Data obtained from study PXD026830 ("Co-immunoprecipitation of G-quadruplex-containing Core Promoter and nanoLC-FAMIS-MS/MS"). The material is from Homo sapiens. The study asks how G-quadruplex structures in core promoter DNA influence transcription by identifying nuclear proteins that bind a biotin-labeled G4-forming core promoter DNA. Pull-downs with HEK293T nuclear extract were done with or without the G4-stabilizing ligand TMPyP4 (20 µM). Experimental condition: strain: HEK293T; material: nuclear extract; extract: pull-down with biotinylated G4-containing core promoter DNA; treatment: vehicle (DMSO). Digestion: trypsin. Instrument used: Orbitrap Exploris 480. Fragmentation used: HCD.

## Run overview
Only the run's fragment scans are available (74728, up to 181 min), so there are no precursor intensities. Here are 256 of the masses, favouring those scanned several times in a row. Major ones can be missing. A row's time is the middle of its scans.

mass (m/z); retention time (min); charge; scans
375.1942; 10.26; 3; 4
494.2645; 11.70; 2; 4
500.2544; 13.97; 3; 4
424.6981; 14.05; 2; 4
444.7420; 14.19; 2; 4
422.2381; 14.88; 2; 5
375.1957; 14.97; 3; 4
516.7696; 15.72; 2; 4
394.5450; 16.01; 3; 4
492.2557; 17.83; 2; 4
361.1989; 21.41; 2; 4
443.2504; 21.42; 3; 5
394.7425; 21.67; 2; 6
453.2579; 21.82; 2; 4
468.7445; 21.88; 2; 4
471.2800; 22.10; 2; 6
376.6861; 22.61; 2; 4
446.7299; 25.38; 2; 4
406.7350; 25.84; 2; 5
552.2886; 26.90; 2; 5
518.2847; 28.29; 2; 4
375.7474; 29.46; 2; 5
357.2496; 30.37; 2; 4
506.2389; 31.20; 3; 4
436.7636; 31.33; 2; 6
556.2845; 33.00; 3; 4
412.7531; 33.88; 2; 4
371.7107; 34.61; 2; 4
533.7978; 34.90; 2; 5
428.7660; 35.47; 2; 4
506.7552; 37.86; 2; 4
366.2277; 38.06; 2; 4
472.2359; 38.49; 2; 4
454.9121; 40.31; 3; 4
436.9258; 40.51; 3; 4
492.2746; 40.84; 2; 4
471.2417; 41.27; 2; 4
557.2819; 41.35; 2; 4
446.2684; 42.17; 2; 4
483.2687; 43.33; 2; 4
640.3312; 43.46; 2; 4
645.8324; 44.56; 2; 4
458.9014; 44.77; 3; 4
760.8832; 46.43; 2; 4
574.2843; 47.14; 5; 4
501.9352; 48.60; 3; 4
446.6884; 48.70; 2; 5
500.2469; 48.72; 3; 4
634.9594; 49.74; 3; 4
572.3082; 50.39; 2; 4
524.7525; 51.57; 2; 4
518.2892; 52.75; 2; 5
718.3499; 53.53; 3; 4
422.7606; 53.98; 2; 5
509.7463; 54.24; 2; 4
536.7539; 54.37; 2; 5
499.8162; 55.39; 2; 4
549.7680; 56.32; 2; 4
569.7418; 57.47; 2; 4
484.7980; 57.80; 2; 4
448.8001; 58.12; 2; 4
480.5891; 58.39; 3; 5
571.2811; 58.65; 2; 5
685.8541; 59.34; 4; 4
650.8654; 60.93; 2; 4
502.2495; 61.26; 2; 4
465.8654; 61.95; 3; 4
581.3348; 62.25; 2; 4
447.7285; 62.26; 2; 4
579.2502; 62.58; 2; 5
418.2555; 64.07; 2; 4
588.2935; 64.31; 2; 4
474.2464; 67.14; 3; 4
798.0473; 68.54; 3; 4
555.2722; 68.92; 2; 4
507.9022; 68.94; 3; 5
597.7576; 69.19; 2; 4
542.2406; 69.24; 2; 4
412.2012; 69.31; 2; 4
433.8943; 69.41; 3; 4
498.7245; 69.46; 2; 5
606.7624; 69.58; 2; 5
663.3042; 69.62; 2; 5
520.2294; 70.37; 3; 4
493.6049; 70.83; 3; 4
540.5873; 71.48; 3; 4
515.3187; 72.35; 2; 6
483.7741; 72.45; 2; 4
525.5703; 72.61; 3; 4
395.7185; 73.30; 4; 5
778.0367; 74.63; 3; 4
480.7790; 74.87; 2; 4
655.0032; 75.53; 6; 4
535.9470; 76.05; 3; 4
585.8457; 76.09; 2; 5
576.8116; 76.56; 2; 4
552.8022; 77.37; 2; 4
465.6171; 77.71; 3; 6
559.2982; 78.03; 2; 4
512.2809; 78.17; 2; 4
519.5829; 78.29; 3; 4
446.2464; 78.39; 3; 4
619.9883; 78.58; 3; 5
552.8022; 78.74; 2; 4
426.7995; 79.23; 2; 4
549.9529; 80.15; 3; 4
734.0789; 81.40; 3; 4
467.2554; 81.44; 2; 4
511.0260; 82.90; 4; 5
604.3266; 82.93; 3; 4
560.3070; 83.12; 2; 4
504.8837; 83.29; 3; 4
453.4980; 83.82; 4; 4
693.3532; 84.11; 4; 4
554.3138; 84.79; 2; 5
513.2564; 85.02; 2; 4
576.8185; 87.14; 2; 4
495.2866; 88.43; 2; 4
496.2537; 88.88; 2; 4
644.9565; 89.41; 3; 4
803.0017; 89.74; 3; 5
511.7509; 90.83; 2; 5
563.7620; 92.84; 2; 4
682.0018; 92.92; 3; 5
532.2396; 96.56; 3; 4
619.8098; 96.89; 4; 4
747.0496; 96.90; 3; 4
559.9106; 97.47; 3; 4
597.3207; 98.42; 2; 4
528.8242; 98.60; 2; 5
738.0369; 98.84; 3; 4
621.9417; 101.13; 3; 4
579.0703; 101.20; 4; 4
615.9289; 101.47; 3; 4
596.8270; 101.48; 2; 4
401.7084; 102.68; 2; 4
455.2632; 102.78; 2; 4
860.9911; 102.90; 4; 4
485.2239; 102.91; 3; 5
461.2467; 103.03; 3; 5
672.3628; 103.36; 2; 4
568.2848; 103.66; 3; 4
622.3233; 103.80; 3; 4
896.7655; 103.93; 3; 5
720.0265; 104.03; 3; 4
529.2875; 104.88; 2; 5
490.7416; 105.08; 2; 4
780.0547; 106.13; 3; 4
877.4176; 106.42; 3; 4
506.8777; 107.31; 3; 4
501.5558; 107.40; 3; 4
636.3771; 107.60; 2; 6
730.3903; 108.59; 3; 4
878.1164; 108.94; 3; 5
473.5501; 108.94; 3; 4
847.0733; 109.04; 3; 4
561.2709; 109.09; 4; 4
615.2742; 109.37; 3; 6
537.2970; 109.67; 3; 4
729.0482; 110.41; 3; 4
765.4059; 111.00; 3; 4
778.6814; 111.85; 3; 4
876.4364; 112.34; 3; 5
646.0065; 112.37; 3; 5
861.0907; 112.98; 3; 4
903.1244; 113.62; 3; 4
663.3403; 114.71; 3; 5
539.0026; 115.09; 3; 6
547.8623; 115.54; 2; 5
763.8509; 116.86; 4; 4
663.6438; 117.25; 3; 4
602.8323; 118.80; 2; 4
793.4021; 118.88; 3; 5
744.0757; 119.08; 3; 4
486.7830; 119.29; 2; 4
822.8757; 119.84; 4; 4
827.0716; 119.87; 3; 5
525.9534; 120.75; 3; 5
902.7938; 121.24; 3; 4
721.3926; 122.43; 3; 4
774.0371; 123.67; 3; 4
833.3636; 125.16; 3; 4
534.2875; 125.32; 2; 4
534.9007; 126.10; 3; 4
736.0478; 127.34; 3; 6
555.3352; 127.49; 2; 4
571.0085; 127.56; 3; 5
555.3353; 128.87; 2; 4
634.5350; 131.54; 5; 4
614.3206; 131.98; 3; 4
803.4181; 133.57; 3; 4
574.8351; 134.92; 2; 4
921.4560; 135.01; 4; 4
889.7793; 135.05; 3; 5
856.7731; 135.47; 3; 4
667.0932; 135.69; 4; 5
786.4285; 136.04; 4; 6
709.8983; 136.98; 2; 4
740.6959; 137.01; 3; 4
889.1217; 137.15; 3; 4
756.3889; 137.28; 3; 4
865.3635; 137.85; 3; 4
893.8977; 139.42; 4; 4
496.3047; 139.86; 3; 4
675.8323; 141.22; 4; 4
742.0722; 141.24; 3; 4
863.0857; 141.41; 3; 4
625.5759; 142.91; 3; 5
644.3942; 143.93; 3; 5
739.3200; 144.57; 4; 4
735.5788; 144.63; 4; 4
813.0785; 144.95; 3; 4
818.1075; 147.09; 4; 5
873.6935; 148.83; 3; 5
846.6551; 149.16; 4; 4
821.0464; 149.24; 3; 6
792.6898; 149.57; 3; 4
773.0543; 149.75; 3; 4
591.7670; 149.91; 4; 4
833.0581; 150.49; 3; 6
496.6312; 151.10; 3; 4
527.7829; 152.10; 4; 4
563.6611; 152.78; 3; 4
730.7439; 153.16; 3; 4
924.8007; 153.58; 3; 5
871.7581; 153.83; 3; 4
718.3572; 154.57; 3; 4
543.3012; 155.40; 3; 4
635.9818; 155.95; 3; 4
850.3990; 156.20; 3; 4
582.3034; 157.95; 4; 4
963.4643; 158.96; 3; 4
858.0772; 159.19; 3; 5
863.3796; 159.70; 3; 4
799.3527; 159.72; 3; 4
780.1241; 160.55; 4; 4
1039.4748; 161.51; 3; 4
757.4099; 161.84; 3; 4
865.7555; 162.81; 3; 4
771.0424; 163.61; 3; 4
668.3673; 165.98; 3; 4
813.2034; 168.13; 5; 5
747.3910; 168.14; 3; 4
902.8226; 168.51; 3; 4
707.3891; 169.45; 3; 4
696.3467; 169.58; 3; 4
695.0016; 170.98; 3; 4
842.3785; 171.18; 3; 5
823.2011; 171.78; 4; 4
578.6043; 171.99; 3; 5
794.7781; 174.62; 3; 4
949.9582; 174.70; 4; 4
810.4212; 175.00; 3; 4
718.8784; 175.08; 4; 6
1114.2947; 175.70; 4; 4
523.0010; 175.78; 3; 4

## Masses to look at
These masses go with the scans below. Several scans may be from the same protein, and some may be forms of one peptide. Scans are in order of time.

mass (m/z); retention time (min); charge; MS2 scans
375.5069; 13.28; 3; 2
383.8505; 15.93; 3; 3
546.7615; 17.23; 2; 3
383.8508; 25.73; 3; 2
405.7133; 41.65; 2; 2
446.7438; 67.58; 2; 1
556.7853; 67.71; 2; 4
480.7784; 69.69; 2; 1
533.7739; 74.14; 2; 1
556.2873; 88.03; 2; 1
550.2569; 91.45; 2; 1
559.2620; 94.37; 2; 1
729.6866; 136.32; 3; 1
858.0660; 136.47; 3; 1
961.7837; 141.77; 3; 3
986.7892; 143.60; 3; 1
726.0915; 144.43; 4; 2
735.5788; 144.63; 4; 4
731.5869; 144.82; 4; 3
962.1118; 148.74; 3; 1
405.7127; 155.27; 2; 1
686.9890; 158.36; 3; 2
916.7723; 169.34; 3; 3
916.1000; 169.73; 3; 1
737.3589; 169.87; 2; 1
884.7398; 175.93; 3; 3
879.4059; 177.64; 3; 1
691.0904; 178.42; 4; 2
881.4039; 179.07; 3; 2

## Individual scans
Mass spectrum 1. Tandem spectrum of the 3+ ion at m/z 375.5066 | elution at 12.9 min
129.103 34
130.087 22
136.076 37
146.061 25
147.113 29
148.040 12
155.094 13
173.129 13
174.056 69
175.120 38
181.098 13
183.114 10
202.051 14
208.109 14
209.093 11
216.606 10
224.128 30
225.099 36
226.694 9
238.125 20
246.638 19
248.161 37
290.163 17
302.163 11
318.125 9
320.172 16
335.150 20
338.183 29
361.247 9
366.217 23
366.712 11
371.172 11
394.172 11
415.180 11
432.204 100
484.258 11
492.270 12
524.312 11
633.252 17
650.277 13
Ranking:
1. HSIHW[Dioxidation]PC[Carbamidomethyl]R	90%
What each peak is: 175.120 = y1+; 216.606 = y3++; 225.099 = b2+; 238.125 = b4++; 318.125 = y2-NH3+; 320.172 = b3-H2O+; 335.150 = y2+; 338.183 = b3+; 394.172 = y5++; 415.180 = y3-NH3+; 432.204 = y3+; 633.252 = y4-NH3+; 650.277 = y4+

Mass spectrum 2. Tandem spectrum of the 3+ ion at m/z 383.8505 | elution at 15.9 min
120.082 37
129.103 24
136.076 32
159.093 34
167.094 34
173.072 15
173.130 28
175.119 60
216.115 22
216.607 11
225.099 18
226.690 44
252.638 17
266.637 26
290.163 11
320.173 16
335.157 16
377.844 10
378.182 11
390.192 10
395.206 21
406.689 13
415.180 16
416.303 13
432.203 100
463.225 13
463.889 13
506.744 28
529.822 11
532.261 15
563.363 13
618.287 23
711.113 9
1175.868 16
Against scan 1, this peptide measures about 25.03 Da heavier. Shared peaks include that scan's b2+, y1+, y3+ and y3++. Moved by the same mass, divided by the ion's charge: scan 1's y5++ to 406.689.
Ranking:
1. HSIH[Carbamidomethyl]WPC[Carbamidomethyl]R	75%
What each peak is: 159.093 = imm. W; 175.119 = y1+; 216.607 = y3++; 225.099 = b2+; 266.637 = b4++; 320.173 = b3-H2O+; 377.844 = precursor-H2O+++; 378.182 = precursor-NH3+++; 395.206 = SIH[Carbamidomethyl] internal; 406.689 = y5++; 415.180 = y3-NH3+; 432.203 = y3+; 463.225 = y6++; 506.744 = y7++; 532.261 = b4+; 618.287 = y4+

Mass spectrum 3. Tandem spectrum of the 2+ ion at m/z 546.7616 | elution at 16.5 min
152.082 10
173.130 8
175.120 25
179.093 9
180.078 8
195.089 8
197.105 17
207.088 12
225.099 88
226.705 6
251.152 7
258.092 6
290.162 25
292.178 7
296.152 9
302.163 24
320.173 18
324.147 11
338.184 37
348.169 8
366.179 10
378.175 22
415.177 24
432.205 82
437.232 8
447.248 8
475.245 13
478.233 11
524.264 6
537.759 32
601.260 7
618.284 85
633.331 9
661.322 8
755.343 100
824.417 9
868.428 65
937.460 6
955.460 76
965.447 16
Compared with scan 1, this peptide measures about 31.99 Da lighter. Shared peaks include that scan's b2+, b3+, y1+ and y3+. Moved by the same mass, divided by the ion's charge: scan 1's y4+ to 618.284, y5++ to 378.175.
Ranking:
1. HSIHWPC[Carbamidomethyl]R	99%
What each peak is: 175.120 = y1+; 197.105 = a2+; 207.088 = b2-H2O+; 225.099 = b2+; 251.152 = IH internal; 258.092 = PC[Carbamidomethyl] internal; 296.152 = HW-CO internal; 320.173 = b3-H2O+; 324.147 = HW internal; 338.184 = b3+; 378.175 = y5++; 415.177 = y3-NH3+; 432.205 = y3+; 437.232 = IHW internal; 447.248 = a4+; 475.245 = b4+; 478.233 = y7++; 524.264 = SIHW internal; 537.759 = precursor-H2O++; 601.260 = y4-NH3+; 618.284 = y4+; 633.331 = a5+; 661.322 = b5+; 755.343 = y5+; 868.428 = y6+; 955.460 = y7+

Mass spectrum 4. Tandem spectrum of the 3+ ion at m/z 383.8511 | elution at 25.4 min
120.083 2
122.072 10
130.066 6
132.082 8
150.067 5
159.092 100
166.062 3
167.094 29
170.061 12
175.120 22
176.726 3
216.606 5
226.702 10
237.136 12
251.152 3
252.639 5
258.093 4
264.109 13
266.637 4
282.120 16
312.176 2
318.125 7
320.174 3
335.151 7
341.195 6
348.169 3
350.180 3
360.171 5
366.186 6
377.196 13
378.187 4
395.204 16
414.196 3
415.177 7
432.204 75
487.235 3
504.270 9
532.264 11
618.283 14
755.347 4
Relative to scan 3, the neutral mass is about 57.02 Da heavier. Recurring here: that scan's y1+, y3+, y4+ and y5+. Moved by the same mass: scan 3's b2+ to 282.120, b3+ to 395.204, b4+ to 532.264.
Ranking:
1. [Carbamidomethyl]-HSIHWPC[Carbamidomethyl]R	55%
2. H[Carbamidomethyl]SIHWPC[Carbamidomethyl]R	20%
These differ only in where the modification sits.
What each peak is (top candidate): 159.092 = imm. W; 167.094 = a1+; 175.120 = y1+; 216.606 = y3++; 251.152 = IH internal; 258.093 = PC[Carbamidomethyl] internal; 264.109 = b2-H2O+; 266.637 = b4++; 282.120 = b2+; 318.125 = y2-NH3+; 335.151 = y2+; 377.196 = b3-H2O+; 395.204 = b3+; 414.196 = y3-H2O+; 415.177 = y3-NH3+; 432.204 = y3+; 504.270 = a4+; 532.264 = b4+; 618.283 = y4+; 755.347 = y5+

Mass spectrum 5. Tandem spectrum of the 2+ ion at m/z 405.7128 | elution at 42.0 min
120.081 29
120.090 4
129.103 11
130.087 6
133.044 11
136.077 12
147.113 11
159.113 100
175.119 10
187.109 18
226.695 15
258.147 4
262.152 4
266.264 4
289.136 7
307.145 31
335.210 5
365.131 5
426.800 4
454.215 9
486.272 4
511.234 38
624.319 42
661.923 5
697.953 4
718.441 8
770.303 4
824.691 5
Ranking:
1. SVLGFC[Carbamidomethyl]K	99%
What each peak is: 120.081 = imm. F; 129.103 = y1-H2O+; 130.087 = y1-NH3+; 133.044 = imm. C(cam); 147.113 = y1+; 159.113 = a2+; 187.109 = b2+; 289.136 = y2-H2O+; 307.145 = y2+; 365.131 = GFC[Carbamidomethyl] internal; 454.215 = y3+; 486.272 = b5-H2O+; 511.234 = y4+; 624.319 = y5+

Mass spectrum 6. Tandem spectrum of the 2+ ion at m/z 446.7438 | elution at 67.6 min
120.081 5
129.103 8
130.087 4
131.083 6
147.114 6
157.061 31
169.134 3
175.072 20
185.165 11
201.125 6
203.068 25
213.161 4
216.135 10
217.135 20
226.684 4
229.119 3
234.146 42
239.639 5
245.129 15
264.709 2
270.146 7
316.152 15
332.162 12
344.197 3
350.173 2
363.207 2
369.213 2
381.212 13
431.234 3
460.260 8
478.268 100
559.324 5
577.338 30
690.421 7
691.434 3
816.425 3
Ranking:
1. SDIVPFSK	99%
What each peak is: 120.081 = imm. F; 129.103 = y1-H2O+; 130.087 = y1-NH3+; 147.114 = y1+; 175.072 = a2+; 185.165 = IV-CO internal; 201.125 = DI-CO internal; 203.068 = b2+; 213.161 = IV internal; 216.135 = y2-H2O+; 217.135 = PF-CO internal; 229.119 = DI internal; 234.146 = y2+; 239.639 = y4++; 245.129 = PF internal; 316.152 = b3+; 332.162 = PFS internal; 344.197 = VPF internal; 363.207 = y3-H2O+; 381.212 = y3+; 431.234 = VPFS internal; 460.260 = y4-H2O+; 478.268 = y4+; 559.324 = y5-H2O+; 577.338 = y5+; 690.421 = y6+

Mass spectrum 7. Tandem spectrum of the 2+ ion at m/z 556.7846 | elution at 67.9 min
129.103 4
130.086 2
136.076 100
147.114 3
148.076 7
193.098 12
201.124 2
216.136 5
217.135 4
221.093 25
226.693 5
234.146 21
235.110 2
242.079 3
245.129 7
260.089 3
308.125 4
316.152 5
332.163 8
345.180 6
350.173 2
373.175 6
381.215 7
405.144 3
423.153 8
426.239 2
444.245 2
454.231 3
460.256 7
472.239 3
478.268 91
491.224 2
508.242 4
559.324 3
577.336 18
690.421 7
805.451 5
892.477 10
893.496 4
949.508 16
Against scan 6, the neutral mass is about 220.08 Da heavier. Recurring here: scan 6's y1+, y2+, y3+, y4+, y5+ and y6+. Shifted by that mass: that scan's b2+ to 423.153 (b4+ here).
Ranking:
1. YGSDIVPFSK	99%
What each peak is: 129.103 = y1-H2O+; 130.086 = y1-NH3+; 136.076 = imm. Y; 147.114 = y1+; 193.098 = a2+; 216.136 = y2-H2O+; 217.135 = PF-CO internal; 221.093 = b2+; 234.146 = y2+; 235.110 = FS internal; 242.079 = GSD-H2O internal; 245.129 = PF internal; 260.089 = GSD internal; 308.125 = b3+; 316.152 = SDI internal; 332.163 = PFS internal; 373.175 = GSDI internal; 381.215 = y3+; 405.144 = b4-H2O+; 423.153 = b4+; 460.256 = y4-H2O+; 478.268 = y4+; 559.324 = y5-H2O+; 577.336 = y5+; 690.421 = y6+; 805.451 = y7+; 892.477 = y8+; 949.508 = y9+

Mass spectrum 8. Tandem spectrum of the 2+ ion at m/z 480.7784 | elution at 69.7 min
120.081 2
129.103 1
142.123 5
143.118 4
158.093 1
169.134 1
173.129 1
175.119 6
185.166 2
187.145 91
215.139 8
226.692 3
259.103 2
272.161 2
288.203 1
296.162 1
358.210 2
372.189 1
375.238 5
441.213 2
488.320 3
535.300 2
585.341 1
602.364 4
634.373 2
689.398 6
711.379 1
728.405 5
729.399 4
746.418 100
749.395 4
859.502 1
Ranking:
1. TIGSNLSIR	99%
What each peak is: 158.093 = y1-NH3+; 175.119 = y1+; 187.145 = a2+; 215.139 = b2+; 259.103 = GSN internal; 272.161 = b3+; 288.203 = y2+; 358.210 = y3-NH3+; 372.189 = IGSN internal; 375.238 = y3+; 488.320 = y4+; 585.341 = y5-NH3+; 602.364 = y5+; 689.398 = y6+; 728.405 = y7-H2O+; 746.418 = y7+; 859.502 = y8+

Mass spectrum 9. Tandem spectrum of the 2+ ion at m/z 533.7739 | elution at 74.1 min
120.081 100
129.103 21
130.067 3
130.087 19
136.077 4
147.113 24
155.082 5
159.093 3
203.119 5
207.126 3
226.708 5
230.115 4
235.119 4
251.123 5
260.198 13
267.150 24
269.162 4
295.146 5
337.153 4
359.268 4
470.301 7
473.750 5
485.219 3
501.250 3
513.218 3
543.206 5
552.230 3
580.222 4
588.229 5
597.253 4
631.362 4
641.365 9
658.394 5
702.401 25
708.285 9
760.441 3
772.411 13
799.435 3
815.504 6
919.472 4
Ranking:
1. FFMGNQ[Ammonia-loss]VLK	65%
2. FFMGN[Ammonia-loss]QVLK	10%
These differ only in where the modification sits.
What each peak is (top candidate): 120.081 = imm. F; 129.103 = y1-H2O+; 130.087 = y1-NH3+; 147.113 = y1+; 260.198 = y2+; 267.150 = a2+; 295.146 = b2+; 359.268 = y3+; 470.301 = y4+; 580.222 = b5-NH3+; 597.253 = b5+; 641.365 = y6+; 708.285 = b6+; 772.411 = y7+; 919.472 = y8+

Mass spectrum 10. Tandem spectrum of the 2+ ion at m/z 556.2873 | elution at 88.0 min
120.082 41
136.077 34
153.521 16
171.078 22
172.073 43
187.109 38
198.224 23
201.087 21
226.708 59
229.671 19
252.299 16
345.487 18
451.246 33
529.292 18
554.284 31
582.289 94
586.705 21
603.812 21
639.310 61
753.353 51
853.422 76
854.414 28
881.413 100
Ranking:
1. RFFMGNQVL	98%
What each peak is: 120.082 = imm. F; 172.073 = GN internal; 451.246 = b3+; 582.289 = b4+; 639.310 = b5+; 753.353 = b6+; 853.422 = a7+; 881.413 = b7+

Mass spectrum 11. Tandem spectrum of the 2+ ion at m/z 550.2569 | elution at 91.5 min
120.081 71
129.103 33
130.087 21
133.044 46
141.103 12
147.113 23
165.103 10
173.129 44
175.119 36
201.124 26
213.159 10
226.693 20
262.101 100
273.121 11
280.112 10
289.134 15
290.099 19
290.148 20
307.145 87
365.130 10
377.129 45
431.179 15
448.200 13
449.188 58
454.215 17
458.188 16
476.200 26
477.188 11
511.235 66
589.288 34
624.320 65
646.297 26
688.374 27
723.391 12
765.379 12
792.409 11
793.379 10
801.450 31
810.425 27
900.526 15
Ranking: no reliable match

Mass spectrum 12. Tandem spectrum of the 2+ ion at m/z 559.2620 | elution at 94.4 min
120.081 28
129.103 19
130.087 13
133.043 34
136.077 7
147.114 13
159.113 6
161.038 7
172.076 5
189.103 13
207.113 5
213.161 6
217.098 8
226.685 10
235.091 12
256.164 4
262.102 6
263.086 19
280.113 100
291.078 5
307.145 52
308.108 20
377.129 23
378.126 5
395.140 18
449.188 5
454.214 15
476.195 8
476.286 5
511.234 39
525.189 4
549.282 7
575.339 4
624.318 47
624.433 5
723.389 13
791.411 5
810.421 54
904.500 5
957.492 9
Relative to scan 5, this peptide measures about 307.10 Da heavier. Recurring here: that scan's y1+, y2+, y3+, y4+ and y5+.
Ranking:
1. C[Carbamidomethyl]FSVLGFC[Carbamidomethyl]K	99%
What each peak is: 120.081 = imm. F; 129.103 = y1-H2O+; 130.087 = y1-NH3+; 133.043 = a1+; 147.114 = y1+; 213.161 = VL internal; 280.113 = a2+; 307.145 = y2+; 308.108 = b2+; 377.129 = b3-H2O+; 395.140 = b3+; 454.214 = y3+; 476.195 = b4-H2O+; 511.234 = y4+; 624.318 = y5+; 723.389 = y6+; 810.421 = y7+; 957.492 = y8+

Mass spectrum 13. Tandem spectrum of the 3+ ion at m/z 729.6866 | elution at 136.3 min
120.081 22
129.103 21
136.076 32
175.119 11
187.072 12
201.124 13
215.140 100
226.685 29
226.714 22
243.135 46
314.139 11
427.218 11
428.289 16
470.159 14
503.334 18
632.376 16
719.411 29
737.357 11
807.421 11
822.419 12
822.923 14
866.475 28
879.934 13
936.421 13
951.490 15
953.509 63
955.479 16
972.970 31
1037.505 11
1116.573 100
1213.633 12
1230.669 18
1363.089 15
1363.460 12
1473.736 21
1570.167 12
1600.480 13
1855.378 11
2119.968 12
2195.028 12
Ranking:
1. LEGEDGLDEIYSFSESLRK	99%
What each peak is: 120.081 = imm. F; 129.103 = y1-H2O+; 136.076 = imm. Y; 187.072 = EG internal; 201.124 = SL internal; 215.140 = a2+; 243.135 = b2+; 503.334 = y4+; 632.376 = y5+; 719.411 = y6+; 737.357 = y12++; 822.419 = y14++; 822.923 = y14++ M+1; 866.475 = y7+; 879.934 = y15++; 953.509 = y8+; 972.970 = y17++; 1037.505 = y18++; 1116.573 = y9+; 1473.736 = y12+

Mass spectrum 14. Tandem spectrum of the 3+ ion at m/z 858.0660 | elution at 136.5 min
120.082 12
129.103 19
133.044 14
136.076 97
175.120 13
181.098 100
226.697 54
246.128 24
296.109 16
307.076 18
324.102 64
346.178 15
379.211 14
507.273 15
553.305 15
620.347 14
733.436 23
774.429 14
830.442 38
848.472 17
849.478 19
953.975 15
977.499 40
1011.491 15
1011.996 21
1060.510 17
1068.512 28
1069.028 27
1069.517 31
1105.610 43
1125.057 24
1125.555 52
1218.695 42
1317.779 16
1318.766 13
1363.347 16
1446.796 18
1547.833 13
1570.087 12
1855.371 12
Ranking:
1. YC[Carbamidomethyl]LNDDDETEVLKEDIIQGFR	99%
What each peak is: 120.082 = imm. F; 133.044 = imm. C(cam); 136.076 = imm. Y; 175.120 = y1+; 296.109 = a2+; 324.102 = b2+; 379.211 = y3+; 507.273 = y4+; 553.305 = y9++; 620.347 = y5+; 733.436 = y6+; 774.429 = y13++; 830.442 = y7-H2O+; 848.472 = y7+; 953.975 = y16++; 977.499 = y8+; 1011.491 = y17++; 1011.996 = y17++ M+1; 1068.512 = y18++; 1105.610 = y9+; 1125.057 = y19++; 1125.555 = y19++ M+1; 1218.695 = y10+; 1317.779 = y11+; 1446.796 = y12+; 1547.833 = y13+

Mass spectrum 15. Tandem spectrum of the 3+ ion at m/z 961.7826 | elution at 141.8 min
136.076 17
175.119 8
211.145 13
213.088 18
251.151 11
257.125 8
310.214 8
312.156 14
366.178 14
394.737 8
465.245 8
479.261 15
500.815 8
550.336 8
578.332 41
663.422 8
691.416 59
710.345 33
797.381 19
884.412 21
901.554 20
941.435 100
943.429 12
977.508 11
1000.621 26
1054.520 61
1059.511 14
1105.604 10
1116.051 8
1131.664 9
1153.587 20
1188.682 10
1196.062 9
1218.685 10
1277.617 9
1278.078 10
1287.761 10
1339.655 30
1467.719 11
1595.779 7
Ranking:
1. ETVYC[Carbamidomethyl]LNDDDET[Dehydrated]EVLKEDIIQGFR	10%
2. ETVYC[Carbamidomethyl]LND[Dehydrated]DDETEVLKEDIIQGFR	5%
3. ETVYC[Carbamidomethyl]LNDD[Dehydrated]DETEVLKEDIIQGFR	5%
4. ETVYC[Carbamidomethyl]LNDDD[Dehydrated]ETEVLKEDIIQGFR	5%
These differ only in where the modification sits.
What each peak is (top candidate): 136.076 = imm. Y; 175.119 = y1+; 213.088 = b2-H2O+; 312.156 = b3-H2O+; 977.508 = y8+; 1059.511 = y18++; 1105.604 = y9+; 1116.051 = y19++; 1196.062 = y20++; 1218.685 = y10+

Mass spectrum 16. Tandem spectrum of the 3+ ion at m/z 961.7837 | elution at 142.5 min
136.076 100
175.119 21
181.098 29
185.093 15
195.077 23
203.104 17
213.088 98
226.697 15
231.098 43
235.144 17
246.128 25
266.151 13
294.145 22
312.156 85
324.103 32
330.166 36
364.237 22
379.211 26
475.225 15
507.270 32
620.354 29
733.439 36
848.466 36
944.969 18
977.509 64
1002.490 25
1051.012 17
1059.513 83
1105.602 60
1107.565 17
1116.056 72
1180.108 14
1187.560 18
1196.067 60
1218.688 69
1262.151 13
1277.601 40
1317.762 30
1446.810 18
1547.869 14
Ranking:
1. ETVYC[Carbamidomethyl]LNDD[Dehydrated]DETEVLKEDIIQGFR	25%
2. ETVYC[Carbamidomethyl]LNDDD[Dehydrated]ETEVLKEDIIQGFR	25%
3. ETVYC[Carbamidomethyl]LNDDDET[Dehydrated]EVLKEDIIQGFR	20%
4. ETVYC[Carbamidomethyl]LNDDDE[Dehydrated]TEVLKEDIIQGFR	15%
These differ only in where the modification sits.
What each peak is (top candidate): 136.076 = imm. Y; 175.119 = y1+; 203.104 = a2+; 213.088 = b2-H2O+; 231.098 = b2+; 312.156 = b3-H2O+; 324.103 = YC[Carbamidomethyl] internal; 330.166 = b3+; 379.211 = y3+; 475.225 = b4-H2O+; 507.270 = y4+; 620.354 = y5+; 733.439 = y6+; 848.466 = y7+; 944.969 = y16++; 977.509 = y8+; 1002.490 = y17++; 1059.513 = y18++; 1105.602 = y9+; 1116.056 = y19++; 1187.560 = y20-NH3++; 1196.067 = y20++; 1218.688 = y10+; 1277.601 = y21++; 1317.762 = y11+; 1446.810 = y12+; 1547.869 = y13+

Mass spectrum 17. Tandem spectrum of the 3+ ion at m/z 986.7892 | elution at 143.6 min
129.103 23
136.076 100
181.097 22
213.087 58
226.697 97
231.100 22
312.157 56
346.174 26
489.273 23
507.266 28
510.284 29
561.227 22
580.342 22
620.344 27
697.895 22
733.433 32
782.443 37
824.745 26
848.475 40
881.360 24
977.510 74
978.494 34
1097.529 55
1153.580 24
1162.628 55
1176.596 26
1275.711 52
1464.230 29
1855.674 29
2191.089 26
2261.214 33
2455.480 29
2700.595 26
Ranking:
1. ETVYC[Carbamidomethyl]LNDDDETEVLK[Carbamidomethyl]EDIIQGFR	40%
What each peak is: 136.076 = imm. Y; 213.087 = b2-H2O+; 231.100 = b2+; 312.157 = b3-H2O+; 507.266 = y4+; 620.344 = y5+; 733.433 = y6+; 848.475 = y7+; 977.510 = y8+; 1153.580 = y19++; 1162.628 = y9+; 1275.711 = y10+

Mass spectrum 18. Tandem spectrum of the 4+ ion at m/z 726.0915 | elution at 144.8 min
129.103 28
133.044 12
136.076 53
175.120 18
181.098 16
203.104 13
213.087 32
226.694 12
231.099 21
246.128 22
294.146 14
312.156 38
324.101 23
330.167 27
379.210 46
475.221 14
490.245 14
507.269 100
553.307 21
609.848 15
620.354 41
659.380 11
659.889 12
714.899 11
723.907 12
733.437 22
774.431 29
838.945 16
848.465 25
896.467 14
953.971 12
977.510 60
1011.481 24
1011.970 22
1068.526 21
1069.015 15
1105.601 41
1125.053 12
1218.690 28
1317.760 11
Relative to scan 14, this peptide measures about 329.16 Da heavier. Recurring here: that scan's y9++, y10+, y11+, y13++, y16++, y17++, y18++ and y19++.
Ranking:
1. ETVYC[Carbamidomethyl]LNDDDETEVLKEDIIQGFR	99%
What each peak is: 133.044 = imm. C(cam); 136.076 = imm. Y; 175.120 = y1+; 203.104 = a2+; 213.087 = b2-H2O+; 231.099 = b2+; 312.156 = b3-H2O+; 324.101 = YC[Carbamidomethyl] internal; 330.167 = b3+; 379.210 = y3+; 475.221 = b4-H2O+; 490.245 = y4-NH3+; 507.269 = y4+; 553.307 = y9++; 609.848 = y10++; 620.354 = y5+; 659.380 = y11++; 714.899 = y12-H2O++; 723.907 = y12++; 733.437 = y6+; 774.431 = y13++; 838.945 = y14++; 848.465 = y7+; 896.467 = y15++; 953.971 = y16++; 977.510 = y8+; 1011.481 = y17++; 1068.526 = y18++; 1105.601 = y9+; 1125.053 = y19++; 1218.690 = y10+; 1317.760 = y11+

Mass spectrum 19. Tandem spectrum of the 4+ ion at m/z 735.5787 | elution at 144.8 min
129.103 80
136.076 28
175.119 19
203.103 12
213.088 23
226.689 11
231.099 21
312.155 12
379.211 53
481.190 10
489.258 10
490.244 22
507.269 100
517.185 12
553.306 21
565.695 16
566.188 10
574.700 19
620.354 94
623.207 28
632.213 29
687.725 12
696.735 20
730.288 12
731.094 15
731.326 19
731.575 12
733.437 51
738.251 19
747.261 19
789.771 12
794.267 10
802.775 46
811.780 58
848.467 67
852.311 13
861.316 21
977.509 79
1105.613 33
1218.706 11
Ranking:
1. ETVYC[Carbamidomethyl]LNDDDETEVLKEDIIQGFR and a calcium ion in place of two protons (+37.947 Da), position not fixed by the fragments	40%
What each peak is: 136.076 = imm. Y; 175.119 = y1+; 203.103 = a2+; 213.088 = b2-H2O+; 231.099 = b2+; 312.155 = b3-H2O+; 379.211 = y3+; 489.258 = y8++; 490.244 = y4-NH3+; 507.269 = y4+; 553.306 = y9++; 620.354 = y5+; 731.326 = precursor-NH3++++; 731.575 = precursor-NH3++++ M+1; 733.437 = y6+; 848.467 = y7+; 977.509 = y8+; 1105.613 = y9+

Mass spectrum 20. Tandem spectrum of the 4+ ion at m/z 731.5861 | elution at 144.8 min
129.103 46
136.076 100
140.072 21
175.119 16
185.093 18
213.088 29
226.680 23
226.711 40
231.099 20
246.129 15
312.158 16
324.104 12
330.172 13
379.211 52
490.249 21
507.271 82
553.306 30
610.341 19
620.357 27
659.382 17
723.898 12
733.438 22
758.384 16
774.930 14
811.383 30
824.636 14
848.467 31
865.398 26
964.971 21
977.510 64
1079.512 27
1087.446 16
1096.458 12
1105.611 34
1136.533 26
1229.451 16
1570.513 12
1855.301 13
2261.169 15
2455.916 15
Against scan 18, the neutral mass is about 21.98 Da heavier. The peaks in common include that scan's y5+, y6+, y7+, y8+, y9+, y9++, y11++ and y12++. Moved by the same mass, divided by the ion's charge: scan 18's y16++ to 964.971, y18++ to 1079.512.
Ranking:
1. ETVYC[Carbamidomethyl]LNDDDETEVLKEDIIQGFR with a sodium ion in place of a proton (+21.982 Da) (unlocalised)	90%
What each peak is: 136.076 = imm. Y; 175.119 = y1+; 213.088 = b2-H2O+; 231.099 = b2+; 312.158 = b3-H2O+; 324.104 = YC[Carbamidomethyl] internal; 330.172 = b3+; 379.211 = y3+; 490.249 = y4-NH3+; 507.271 = y4+; 553.306 = y9++; 620.357 = y5+; 659.382 = y11++; 723.898 = y12++; 733.438 = y6+; 848.467 = y7+; 865.398 = y21+++; 964.971 = y16++; 977.510 = y8+; 1079.512 = y18++; 1087.446 = b18-NH3++; 1105.611 = y9+; 1229.451 = b10-H2O+

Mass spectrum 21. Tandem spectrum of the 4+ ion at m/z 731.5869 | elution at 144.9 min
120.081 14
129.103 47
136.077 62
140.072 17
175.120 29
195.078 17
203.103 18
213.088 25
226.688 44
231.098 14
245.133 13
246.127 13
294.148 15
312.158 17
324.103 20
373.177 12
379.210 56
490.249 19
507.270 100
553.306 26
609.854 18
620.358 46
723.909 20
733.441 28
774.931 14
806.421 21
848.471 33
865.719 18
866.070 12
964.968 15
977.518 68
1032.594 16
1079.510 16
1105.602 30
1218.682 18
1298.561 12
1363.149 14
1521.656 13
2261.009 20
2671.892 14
The same precursor as scan 20 and at about the same time. The peaks in common include that scan's y6+, y7+, y8+, y9+, y9++, y12++, y16++ and y18++.
Ranking:
1. ETVYC[Carbamidomethyl]LNDDDETEVLKEDIIQGFR with a sodium ion in place of a proton (+21.982 Da); the site is not settled	90%
What each peak is: 120.081 = imm. F; 136.077 = imm. Y; 175.120 = y1+; 203.103 = a2+; 213.088 = b2-H2O+; 231.098 = b2+; 312.158 = b3-H2O+; 324.103 = YC[Carbamidomethyl] internal; 373.177 = KED internal; 379.210 = y3+; 490.249 = y4-NH3+; 507.270 = y4+; 553.306 = y9++; 609.854 = y10++; 620.358 = y5+; 723.909 = y12++; 733.441 = y6+; 848.471 = y7+; 964.968 = y16++; 977.518 = y8+; 1079.510 = y18++; 1105.602 = y9+; 1218.682 = y10+

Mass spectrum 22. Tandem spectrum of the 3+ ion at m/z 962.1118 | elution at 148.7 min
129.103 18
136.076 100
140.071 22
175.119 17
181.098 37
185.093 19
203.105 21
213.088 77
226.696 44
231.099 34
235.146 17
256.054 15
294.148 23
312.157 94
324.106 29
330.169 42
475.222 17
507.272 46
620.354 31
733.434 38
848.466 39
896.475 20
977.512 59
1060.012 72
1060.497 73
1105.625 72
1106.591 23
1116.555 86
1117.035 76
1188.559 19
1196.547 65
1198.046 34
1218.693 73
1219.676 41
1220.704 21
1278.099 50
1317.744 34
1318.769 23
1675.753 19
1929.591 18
Relative to scan 18, this peptide measures about 17.02 Da lighter. Recurring here: scan 18's y5+, y6+, y7+, y8+, y9+, y10+, y11+ and y15++. Moved by the same mass, divided by the ion's charge: scan 18's y18++ to 1060.012, y19++ to 1116.555.
Ranking:
1. ETVYC[Carbamidomethyl]LN[Ammonia-loss]DDDETEVLKEDIIQGFR	70%
What each peak is: 136.076 = imm. Y; 175.119 = y1+; 203.105 = a2+; 213.088 = b2-H2O+; 231.099 = b2+; 312.157 = b3-H2O+; 324.106 = YC[Carbamidomethyl] internal; 330.169 = b3+; 475.222 = b4-H2O+; 507.272 = y4+; 620.354 = y5+; 733.434 = y6+; 848.466 = y7+; 896.475 = y15++; 977.512 = y8+; 1060.012 = y18++; 1105.625 = y9+; 1116.555 = y19++; 1196.547 = y20++; 1218.693 = y10+; 1278.099 = y21++; 1317.744 = y11+

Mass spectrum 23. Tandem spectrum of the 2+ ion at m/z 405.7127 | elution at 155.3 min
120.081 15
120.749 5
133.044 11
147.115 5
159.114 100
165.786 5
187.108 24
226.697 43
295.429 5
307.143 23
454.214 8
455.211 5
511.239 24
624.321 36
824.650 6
Same precursor as scan 5, but 113 min later. Recurring here: scan 5's b2+, y1+, y2+, y3+, y4+ and y5+.
Ranking:
1. SVLGFC[Carbamidomethyl]K	99%
What each peak is: 120.081 = imm. F; 133.044 = imm. C(cam); 147.115 = y1+; 159.114 = a2+; 187.108 = b2+; 307.143 = y2+; 454.214 = y3+; 511.239 = y4+; 624.321 = y5+

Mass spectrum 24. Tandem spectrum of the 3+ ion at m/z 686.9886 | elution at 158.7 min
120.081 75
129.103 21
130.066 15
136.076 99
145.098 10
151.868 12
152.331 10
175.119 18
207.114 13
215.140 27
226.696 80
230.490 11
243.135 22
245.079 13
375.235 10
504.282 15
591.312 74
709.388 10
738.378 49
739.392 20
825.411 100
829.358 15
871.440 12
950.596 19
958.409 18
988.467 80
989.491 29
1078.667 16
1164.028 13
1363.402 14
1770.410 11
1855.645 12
Compared with scan 13, this peptide measures about 128.09 Da lighter. Shared peaks include that scan's b2+. Shifted by that mass: that scan's y4+ to 375.235 (y3+ here), y5+ to 504.282 (y4+ here), y6+ to 591.312 (y5+ here), y7+ to 738.378 (y6+ here), y8+ to 825.411 (y7+ here).
Ranking:
1. LEGEDGLDEIYSFSESLR	99%
What each peak is: 120.081 = imm. F; 136.076 = imm. Y; 175.119 = y1+; 215.140 = a2+; 243.135 = b2+; 245.079 = ED internal; 375.235 = y3+; 504.282 = y4+; 591.312 = y5+; 738.378 = y6+; 825.411 = y7+; 829.358 = b8+; 958.409 = b9+; 988.467 = y8+

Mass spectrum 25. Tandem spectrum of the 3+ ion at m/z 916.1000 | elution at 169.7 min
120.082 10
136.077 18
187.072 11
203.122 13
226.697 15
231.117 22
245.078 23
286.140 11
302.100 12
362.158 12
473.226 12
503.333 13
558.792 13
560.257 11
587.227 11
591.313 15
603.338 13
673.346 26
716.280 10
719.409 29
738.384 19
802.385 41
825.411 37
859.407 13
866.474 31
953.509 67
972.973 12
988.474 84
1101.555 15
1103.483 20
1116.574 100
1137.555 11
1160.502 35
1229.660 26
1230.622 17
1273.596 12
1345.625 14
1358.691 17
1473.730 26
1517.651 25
Ranking:
1. MVM[Oxidation]IS[Dehydrated]LEGEDGLDEIYSFSESLRK	30%
2. MVM[Oxidation]ISLE[Dehydrated]GEDGLDEIYSFSESLRK	25%
These differ only in where the modification sits.
What each peak is (top candidate): 120.082 = imm. F; 136.077 = imm. Y; 187.072 = EG internal; 203.122 = a2+; 231.117 = b2+; 245.078 = ED internal; 286.140 = DGL internal; 302.100 = GED internal; 473.226 = b4-H2O+; 503.333 = y4+; 558.792 = y9++; 560.257 = b5+; 673.346 = b6+; 719.409 = y6+; 802.385 = b7+; 859.407 = b8+; 866.474 = y7+; 953.509 = y8+; 972.973 = y17++; 1103.483 = b10+; 1116.574 = y9+; 1160.502 = b11+; 1229.660 = y10+; 1273.596 = b12+; 1358.691 = y11+; 1473.730 = y12+; 1517.651 = b14+

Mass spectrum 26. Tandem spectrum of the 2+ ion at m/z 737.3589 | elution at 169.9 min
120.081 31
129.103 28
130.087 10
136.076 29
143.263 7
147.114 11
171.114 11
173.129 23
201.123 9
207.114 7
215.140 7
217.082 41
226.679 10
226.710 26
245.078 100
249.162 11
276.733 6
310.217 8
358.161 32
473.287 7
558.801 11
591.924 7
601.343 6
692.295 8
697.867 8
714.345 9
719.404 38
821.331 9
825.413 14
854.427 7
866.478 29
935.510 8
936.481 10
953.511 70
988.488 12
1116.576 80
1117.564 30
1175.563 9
Compared with scan 13, the neutral mass is about 713.33 Da lighter. Recurring here: that scan's y6+, y7+, y8+ and y9+.
Ranking:
1. DEIYSFSESLRK	90%
What each peak is: 120.081 = imm. F; 129.103 = y1-H2O+; 130.087 = y1-NH3+; 136.076 = imm. Y; 147.114 = y1+; 173.129 = SL-CO internal; 201.123 = SL internal; 217.082 = a2+; 245.078 = b2+; 358.161 = b3+; 719.404 = y6+; 866.478 = y7+; 936.481 = y8-NH3+; 953.511 = y8+; 1116.576 = y9+

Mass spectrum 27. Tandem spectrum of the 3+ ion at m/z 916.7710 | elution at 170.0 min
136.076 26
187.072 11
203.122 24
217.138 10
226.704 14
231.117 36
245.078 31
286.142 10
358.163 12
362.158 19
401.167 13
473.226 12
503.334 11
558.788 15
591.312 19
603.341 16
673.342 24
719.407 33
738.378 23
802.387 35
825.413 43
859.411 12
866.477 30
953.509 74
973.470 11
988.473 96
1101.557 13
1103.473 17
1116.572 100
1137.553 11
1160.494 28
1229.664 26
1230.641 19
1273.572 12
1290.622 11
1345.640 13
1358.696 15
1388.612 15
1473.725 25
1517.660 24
Relative to scan 13, the neutral mass is about 561.25 Da heavier. Shared peaks include scan 13's y4+, y6+, y7+, y8+, y9+ and y12+.
Ranking:
1. MVMISLEGEDGLDEIYSFSESLRK	90%
What each peak is: 136.076 = imm. Y; 187.072 = EG internal; 203.122 = a2+; 231.117 = b2+; 245.078 = ED internal; 286.142 = DGL internal; 358.163 = LDE internal; 362.158 = b3+; 401.167 = DGLD internal; 503.334 = y4+; 558.788 = y9++; 719.407 = y6+; 866.477 = y7+; 953.509 = y8+; 1116.572 = y9+; 1137.553 = y20++; 1229.664 = y10+; 1358.696 = y11+; 1473.725 = y12+

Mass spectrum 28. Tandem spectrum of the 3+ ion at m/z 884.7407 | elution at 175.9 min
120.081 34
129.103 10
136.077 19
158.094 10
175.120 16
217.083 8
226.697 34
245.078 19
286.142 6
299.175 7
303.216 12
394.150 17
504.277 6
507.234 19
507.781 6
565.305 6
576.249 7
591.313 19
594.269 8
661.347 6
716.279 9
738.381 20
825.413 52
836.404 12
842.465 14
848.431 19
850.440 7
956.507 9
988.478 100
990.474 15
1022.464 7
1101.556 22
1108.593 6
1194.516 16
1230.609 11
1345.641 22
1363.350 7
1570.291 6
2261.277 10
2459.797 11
Relative to scan 24, this peptide measures about 593.26 Da heavier. Shared peaks include that scan's y1+, y4+, y5+, y6+, y7+ and y8+. Shifted by that mass: that scan's b2+ to 836.404 (b7+ here).
Ranking:
1. M[Oxidation]VM[Oxidation]ISLEGEDGLDEIYSFSESLR	99%
What each peak is: 120.081 = imm. F; 136.077 = imm. Y; 158.094 = y1-NH3+; 175.120 = y1+; 217.083 = SE internal; 245.078 = ED internal; 286.142 = DGL internal; 394.150 = b3+; 504.277 = y4+; 507.234 = b4+; 576.249 = b5-H2O+; 591.313 = y5+; 594.269 = b5+; 738.381 = y6+; 825.413 = y7+; 836.404 = b7+; 988.478 = y8+; 1022.464 = b9+; 1101.556 = y9+; 1194.516 = b11+; 1230.609 = y10+; 1345.641 = y11+

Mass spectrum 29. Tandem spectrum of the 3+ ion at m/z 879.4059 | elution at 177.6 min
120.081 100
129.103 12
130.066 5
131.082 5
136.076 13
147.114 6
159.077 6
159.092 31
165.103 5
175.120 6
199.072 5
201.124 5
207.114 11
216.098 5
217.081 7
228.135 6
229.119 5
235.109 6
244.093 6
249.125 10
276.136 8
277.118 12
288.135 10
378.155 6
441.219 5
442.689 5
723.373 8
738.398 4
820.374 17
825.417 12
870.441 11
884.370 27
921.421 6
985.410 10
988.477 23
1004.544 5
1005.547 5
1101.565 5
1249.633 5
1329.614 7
Ranking:
1. MVM[Oxidation]ISLEGEDGLDEIYSFSESLR	40%
2. M[Oxidation]VMISLEGEDGLDEIYSFSESLR	20%
These differ only in where the modification sits.
What each peak is (top candidate): 120.081 = imm. F; 136.076 = imm. Y; 175.120 = y1+; 378.155 = b3+; 825.417 = y7+; 988.477 = y8+; 1101.565 = y9+

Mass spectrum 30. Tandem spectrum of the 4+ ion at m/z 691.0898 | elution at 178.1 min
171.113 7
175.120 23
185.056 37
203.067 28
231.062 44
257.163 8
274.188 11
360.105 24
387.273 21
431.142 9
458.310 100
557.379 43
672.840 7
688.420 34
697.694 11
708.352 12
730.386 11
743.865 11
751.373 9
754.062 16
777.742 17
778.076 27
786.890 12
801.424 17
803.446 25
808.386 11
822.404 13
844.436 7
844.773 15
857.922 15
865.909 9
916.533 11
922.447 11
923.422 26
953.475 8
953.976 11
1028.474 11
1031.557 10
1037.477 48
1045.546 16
Ranking:
1. DDEAAAVALSSLIHALDDLDMVAIVR plus a calcium ion in place of two protons (+37.947 Da), site not determined	90%
What each peak is: 171.113 = AV internal; 175.120 = y1+; 203.067 = a2+; 231.062 = b2+; 257.163 = y2-NH3+; 274.188 = y2+; 360.105 = b3+; 387.273 = y3+; 431.142 = b4+; 458.310 = y4+; 557.379 = y5+; 688.420 = y6+; 730.386 = y20+++; 754.062 = y21+++; 777.742 = y22+++; 778.076 = y22+++ M+1; 801.424 = y23+++; 803.446 = y7+; 844.436 = y24+++; 844.773 = y24+++ M+1; 865.909 = b17++; 916.533 = y8+; 923.422 = b18++; 953.475 = y17++; 953.976 = y17++ M+1; 1028.474 = b20-H2O++; 1031.557 = y9+; 1037.477 = b20++; 1045.546 = y19++

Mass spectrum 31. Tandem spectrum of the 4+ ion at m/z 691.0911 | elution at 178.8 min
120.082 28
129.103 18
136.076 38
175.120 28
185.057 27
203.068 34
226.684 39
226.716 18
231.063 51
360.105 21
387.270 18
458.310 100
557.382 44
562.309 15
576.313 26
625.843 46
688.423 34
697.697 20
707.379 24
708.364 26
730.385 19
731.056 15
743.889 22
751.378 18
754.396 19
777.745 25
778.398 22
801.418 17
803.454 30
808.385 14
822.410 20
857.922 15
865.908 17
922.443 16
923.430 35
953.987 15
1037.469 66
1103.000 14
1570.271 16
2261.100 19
Ranking:
1. DDEAAAVALSSLIHALDDLDMVAIVR, carrying a calcium ion in place of two protons (+37.947 Da) at an undetermined site	40%
What each peak is: 175.120 = y1+; 203.068 = a2+; 231.063 = b2+; 360.105 = b3+; 387.270 = y3+; 458.310 = y4+; 557.382 = y5+; 688.423 = y6+; 730.385 = y20+++; 777.745 = y22+++; 801.418 = y23+++; 803.454 = y7+; 857.922 = y15-NH3++; 865.908 = b17++; 923.430 = b18++; 1037.469 = b20++; 1103.000 = b21++

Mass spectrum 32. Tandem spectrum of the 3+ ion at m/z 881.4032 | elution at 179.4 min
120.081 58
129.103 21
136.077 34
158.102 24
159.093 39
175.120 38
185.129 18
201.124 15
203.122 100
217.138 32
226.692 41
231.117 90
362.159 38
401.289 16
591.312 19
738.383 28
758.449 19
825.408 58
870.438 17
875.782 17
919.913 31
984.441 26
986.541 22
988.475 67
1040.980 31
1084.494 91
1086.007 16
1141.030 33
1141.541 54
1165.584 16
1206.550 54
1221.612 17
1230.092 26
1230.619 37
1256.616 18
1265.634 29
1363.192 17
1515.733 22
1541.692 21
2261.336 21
Compared with scan 28, the neutral mass is about 10.01 Da lighter. Shared peaks include that scan's y1+, y5+, y6+, y7+, y8+ and y10+.
Ranking:
1. MVMISLEGEDGLDEIYSFSESLR plus a sodium ion in place of a proton (+21.982 Da), site not determined	90%
What each peak is: 120.081 = imm. F; 136.077 = imm. Y; 175.120 = y1+; 201.124 = IS internal; 203.122 = a2+; 231.117 = b2+; 362.159 = b3+; 591.312 = y5+; 738.383 = y6+; 825.408 = y7+; 919.913 = y16++; 984.441 = y17++; 988.475 = y8+; 1040.980 = y18++; 1084.494 = y19++; 1141.030 = y20++; 1141.541 = y20++ M+1; 1206.550 = y21++; 1230.619 = y10+; 1515.733 = y13+

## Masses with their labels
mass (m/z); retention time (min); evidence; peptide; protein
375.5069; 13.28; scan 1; HSIHW[Dioxidation]PC[Carbamidomethyl]R; XRCC5
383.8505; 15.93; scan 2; HSIH[Carbamidomethyl]WPC[Carbamidomethyl]R (uncertain); XRCC5, if the peptide is right
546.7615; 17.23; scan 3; HSIHWPC[Carbamidomethyl]R; XRCC5
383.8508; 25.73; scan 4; [Carbamidomethyl]-HSIHWPC[Carbamidomethyl]R (uncertain); XRCC5, if the peptide is right
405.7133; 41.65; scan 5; SVLGFC[Carbamidomethyl]K; XRCC5
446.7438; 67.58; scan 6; SDIVPFSK; XRCC5
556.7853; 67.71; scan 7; YGSDIVPFSK; XRCC5
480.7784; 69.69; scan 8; TIGSNLSIR; XRCC5
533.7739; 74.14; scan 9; FFMGNQ[Ammonia-loss]VLK (uncertain); XRCC5, if the peptide is right
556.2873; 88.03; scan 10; RFFMGNQVL; XRCC5
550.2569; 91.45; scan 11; unknown; -
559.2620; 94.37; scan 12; C[Carbamidomethyl]FSVLGFC[Carbamidomethyl]K; XRCC5
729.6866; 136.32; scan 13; LEGEDGLDEIYSFSESLRK; XRCC5
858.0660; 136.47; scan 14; YC[Carbamidomethyl]LNDDDETEVLKEDIIQGFR; XRCC5
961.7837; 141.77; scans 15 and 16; ETVYC[Carbamidomethyl]LNDD[Dehydrated]DETEVLKEDIIQGFR (site uncertain); XRCC5
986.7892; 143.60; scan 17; ETVYC[Carbamidomethyl]LNDDDETEVLK[Carbamidomethyl]EDIIQGFR (only a guess); XRCC5, if the peptide is right
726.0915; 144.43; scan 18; ETVYC[Carbamidomethyl]LNDDDETEVLKEDIIQGFR; XRCC5
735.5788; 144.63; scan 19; ETVYC[Carbamidomethyl]LNDDDETEVLKEDIIQGFR and a calcium ion in place of two protons (+37.947 Da), position not fixed by the fragments (only a guess); XRCC5, if the peptide is right
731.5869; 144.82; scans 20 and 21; ETVYC[Carbamidomethyl]LNDDDETEVLKEDIIQGFR and a sodium ion in place of a proton (+21.982 Da), position not fixed by the fragments; XRCC5
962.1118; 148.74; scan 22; ETVYC[Carbamidomethyl]LN[Ammonia-loss]DDDETEVLKEDIIQGFR (uncertain); XRCC5, if the peptide is right
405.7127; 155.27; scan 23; SVLGFC[Carbamidomethyl]K; XRCC5
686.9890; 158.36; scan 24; LEGEDGLDEIYSFSESLR; XRCC5
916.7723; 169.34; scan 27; MVMISLEGEDGLDEIYSFSESLRK; XRCC5
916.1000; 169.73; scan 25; MVM[Oxidation]IS[Dehydrated]LEGEDGLDEIYSFSESLRK (only a guess); XRCC5, if the peptide is right
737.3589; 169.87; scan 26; DEIYSFSESLRK; XRCC5
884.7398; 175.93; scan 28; M[Oxidation]VM[Oxidation]ISLEGEDGLDEIYSFSESLR; XRCC5
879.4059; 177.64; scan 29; MVM[Oxidation]ISLEGEDGLDEIYSFSESLR (only a guess); XRCC5, if the peptide is right
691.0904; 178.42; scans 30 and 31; DDEAAAVALSSLIHALDDLDMVAIVR, carrying a calcium ion in place of two protons (+37.947 Da) at an undetermined site; XRCC5
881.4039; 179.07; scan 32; MVMISLEGEDGLDEIYSFSESLR + a sodium ion in place of a proton (+21.982 Da) (site open); XRCC5

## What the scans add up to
- Scans 1, 3, 5, 6, 7, 8, 10, 12, 13, 14, 16, 18, 20, 21, 23, 24, 26, 27, 28, 30 and 32: 15 peptides of X-ray repair cross-complementing protein 5 (XRCC5, P13010). These scans cover residues 210-233, 243-250, 252-260, 292-325, 339-347, 354-362 and 369-394 of its 732 residues. Scans 2, 4, 9, 15, 17, 19, 22, 25, 29 and 31 may belong here too.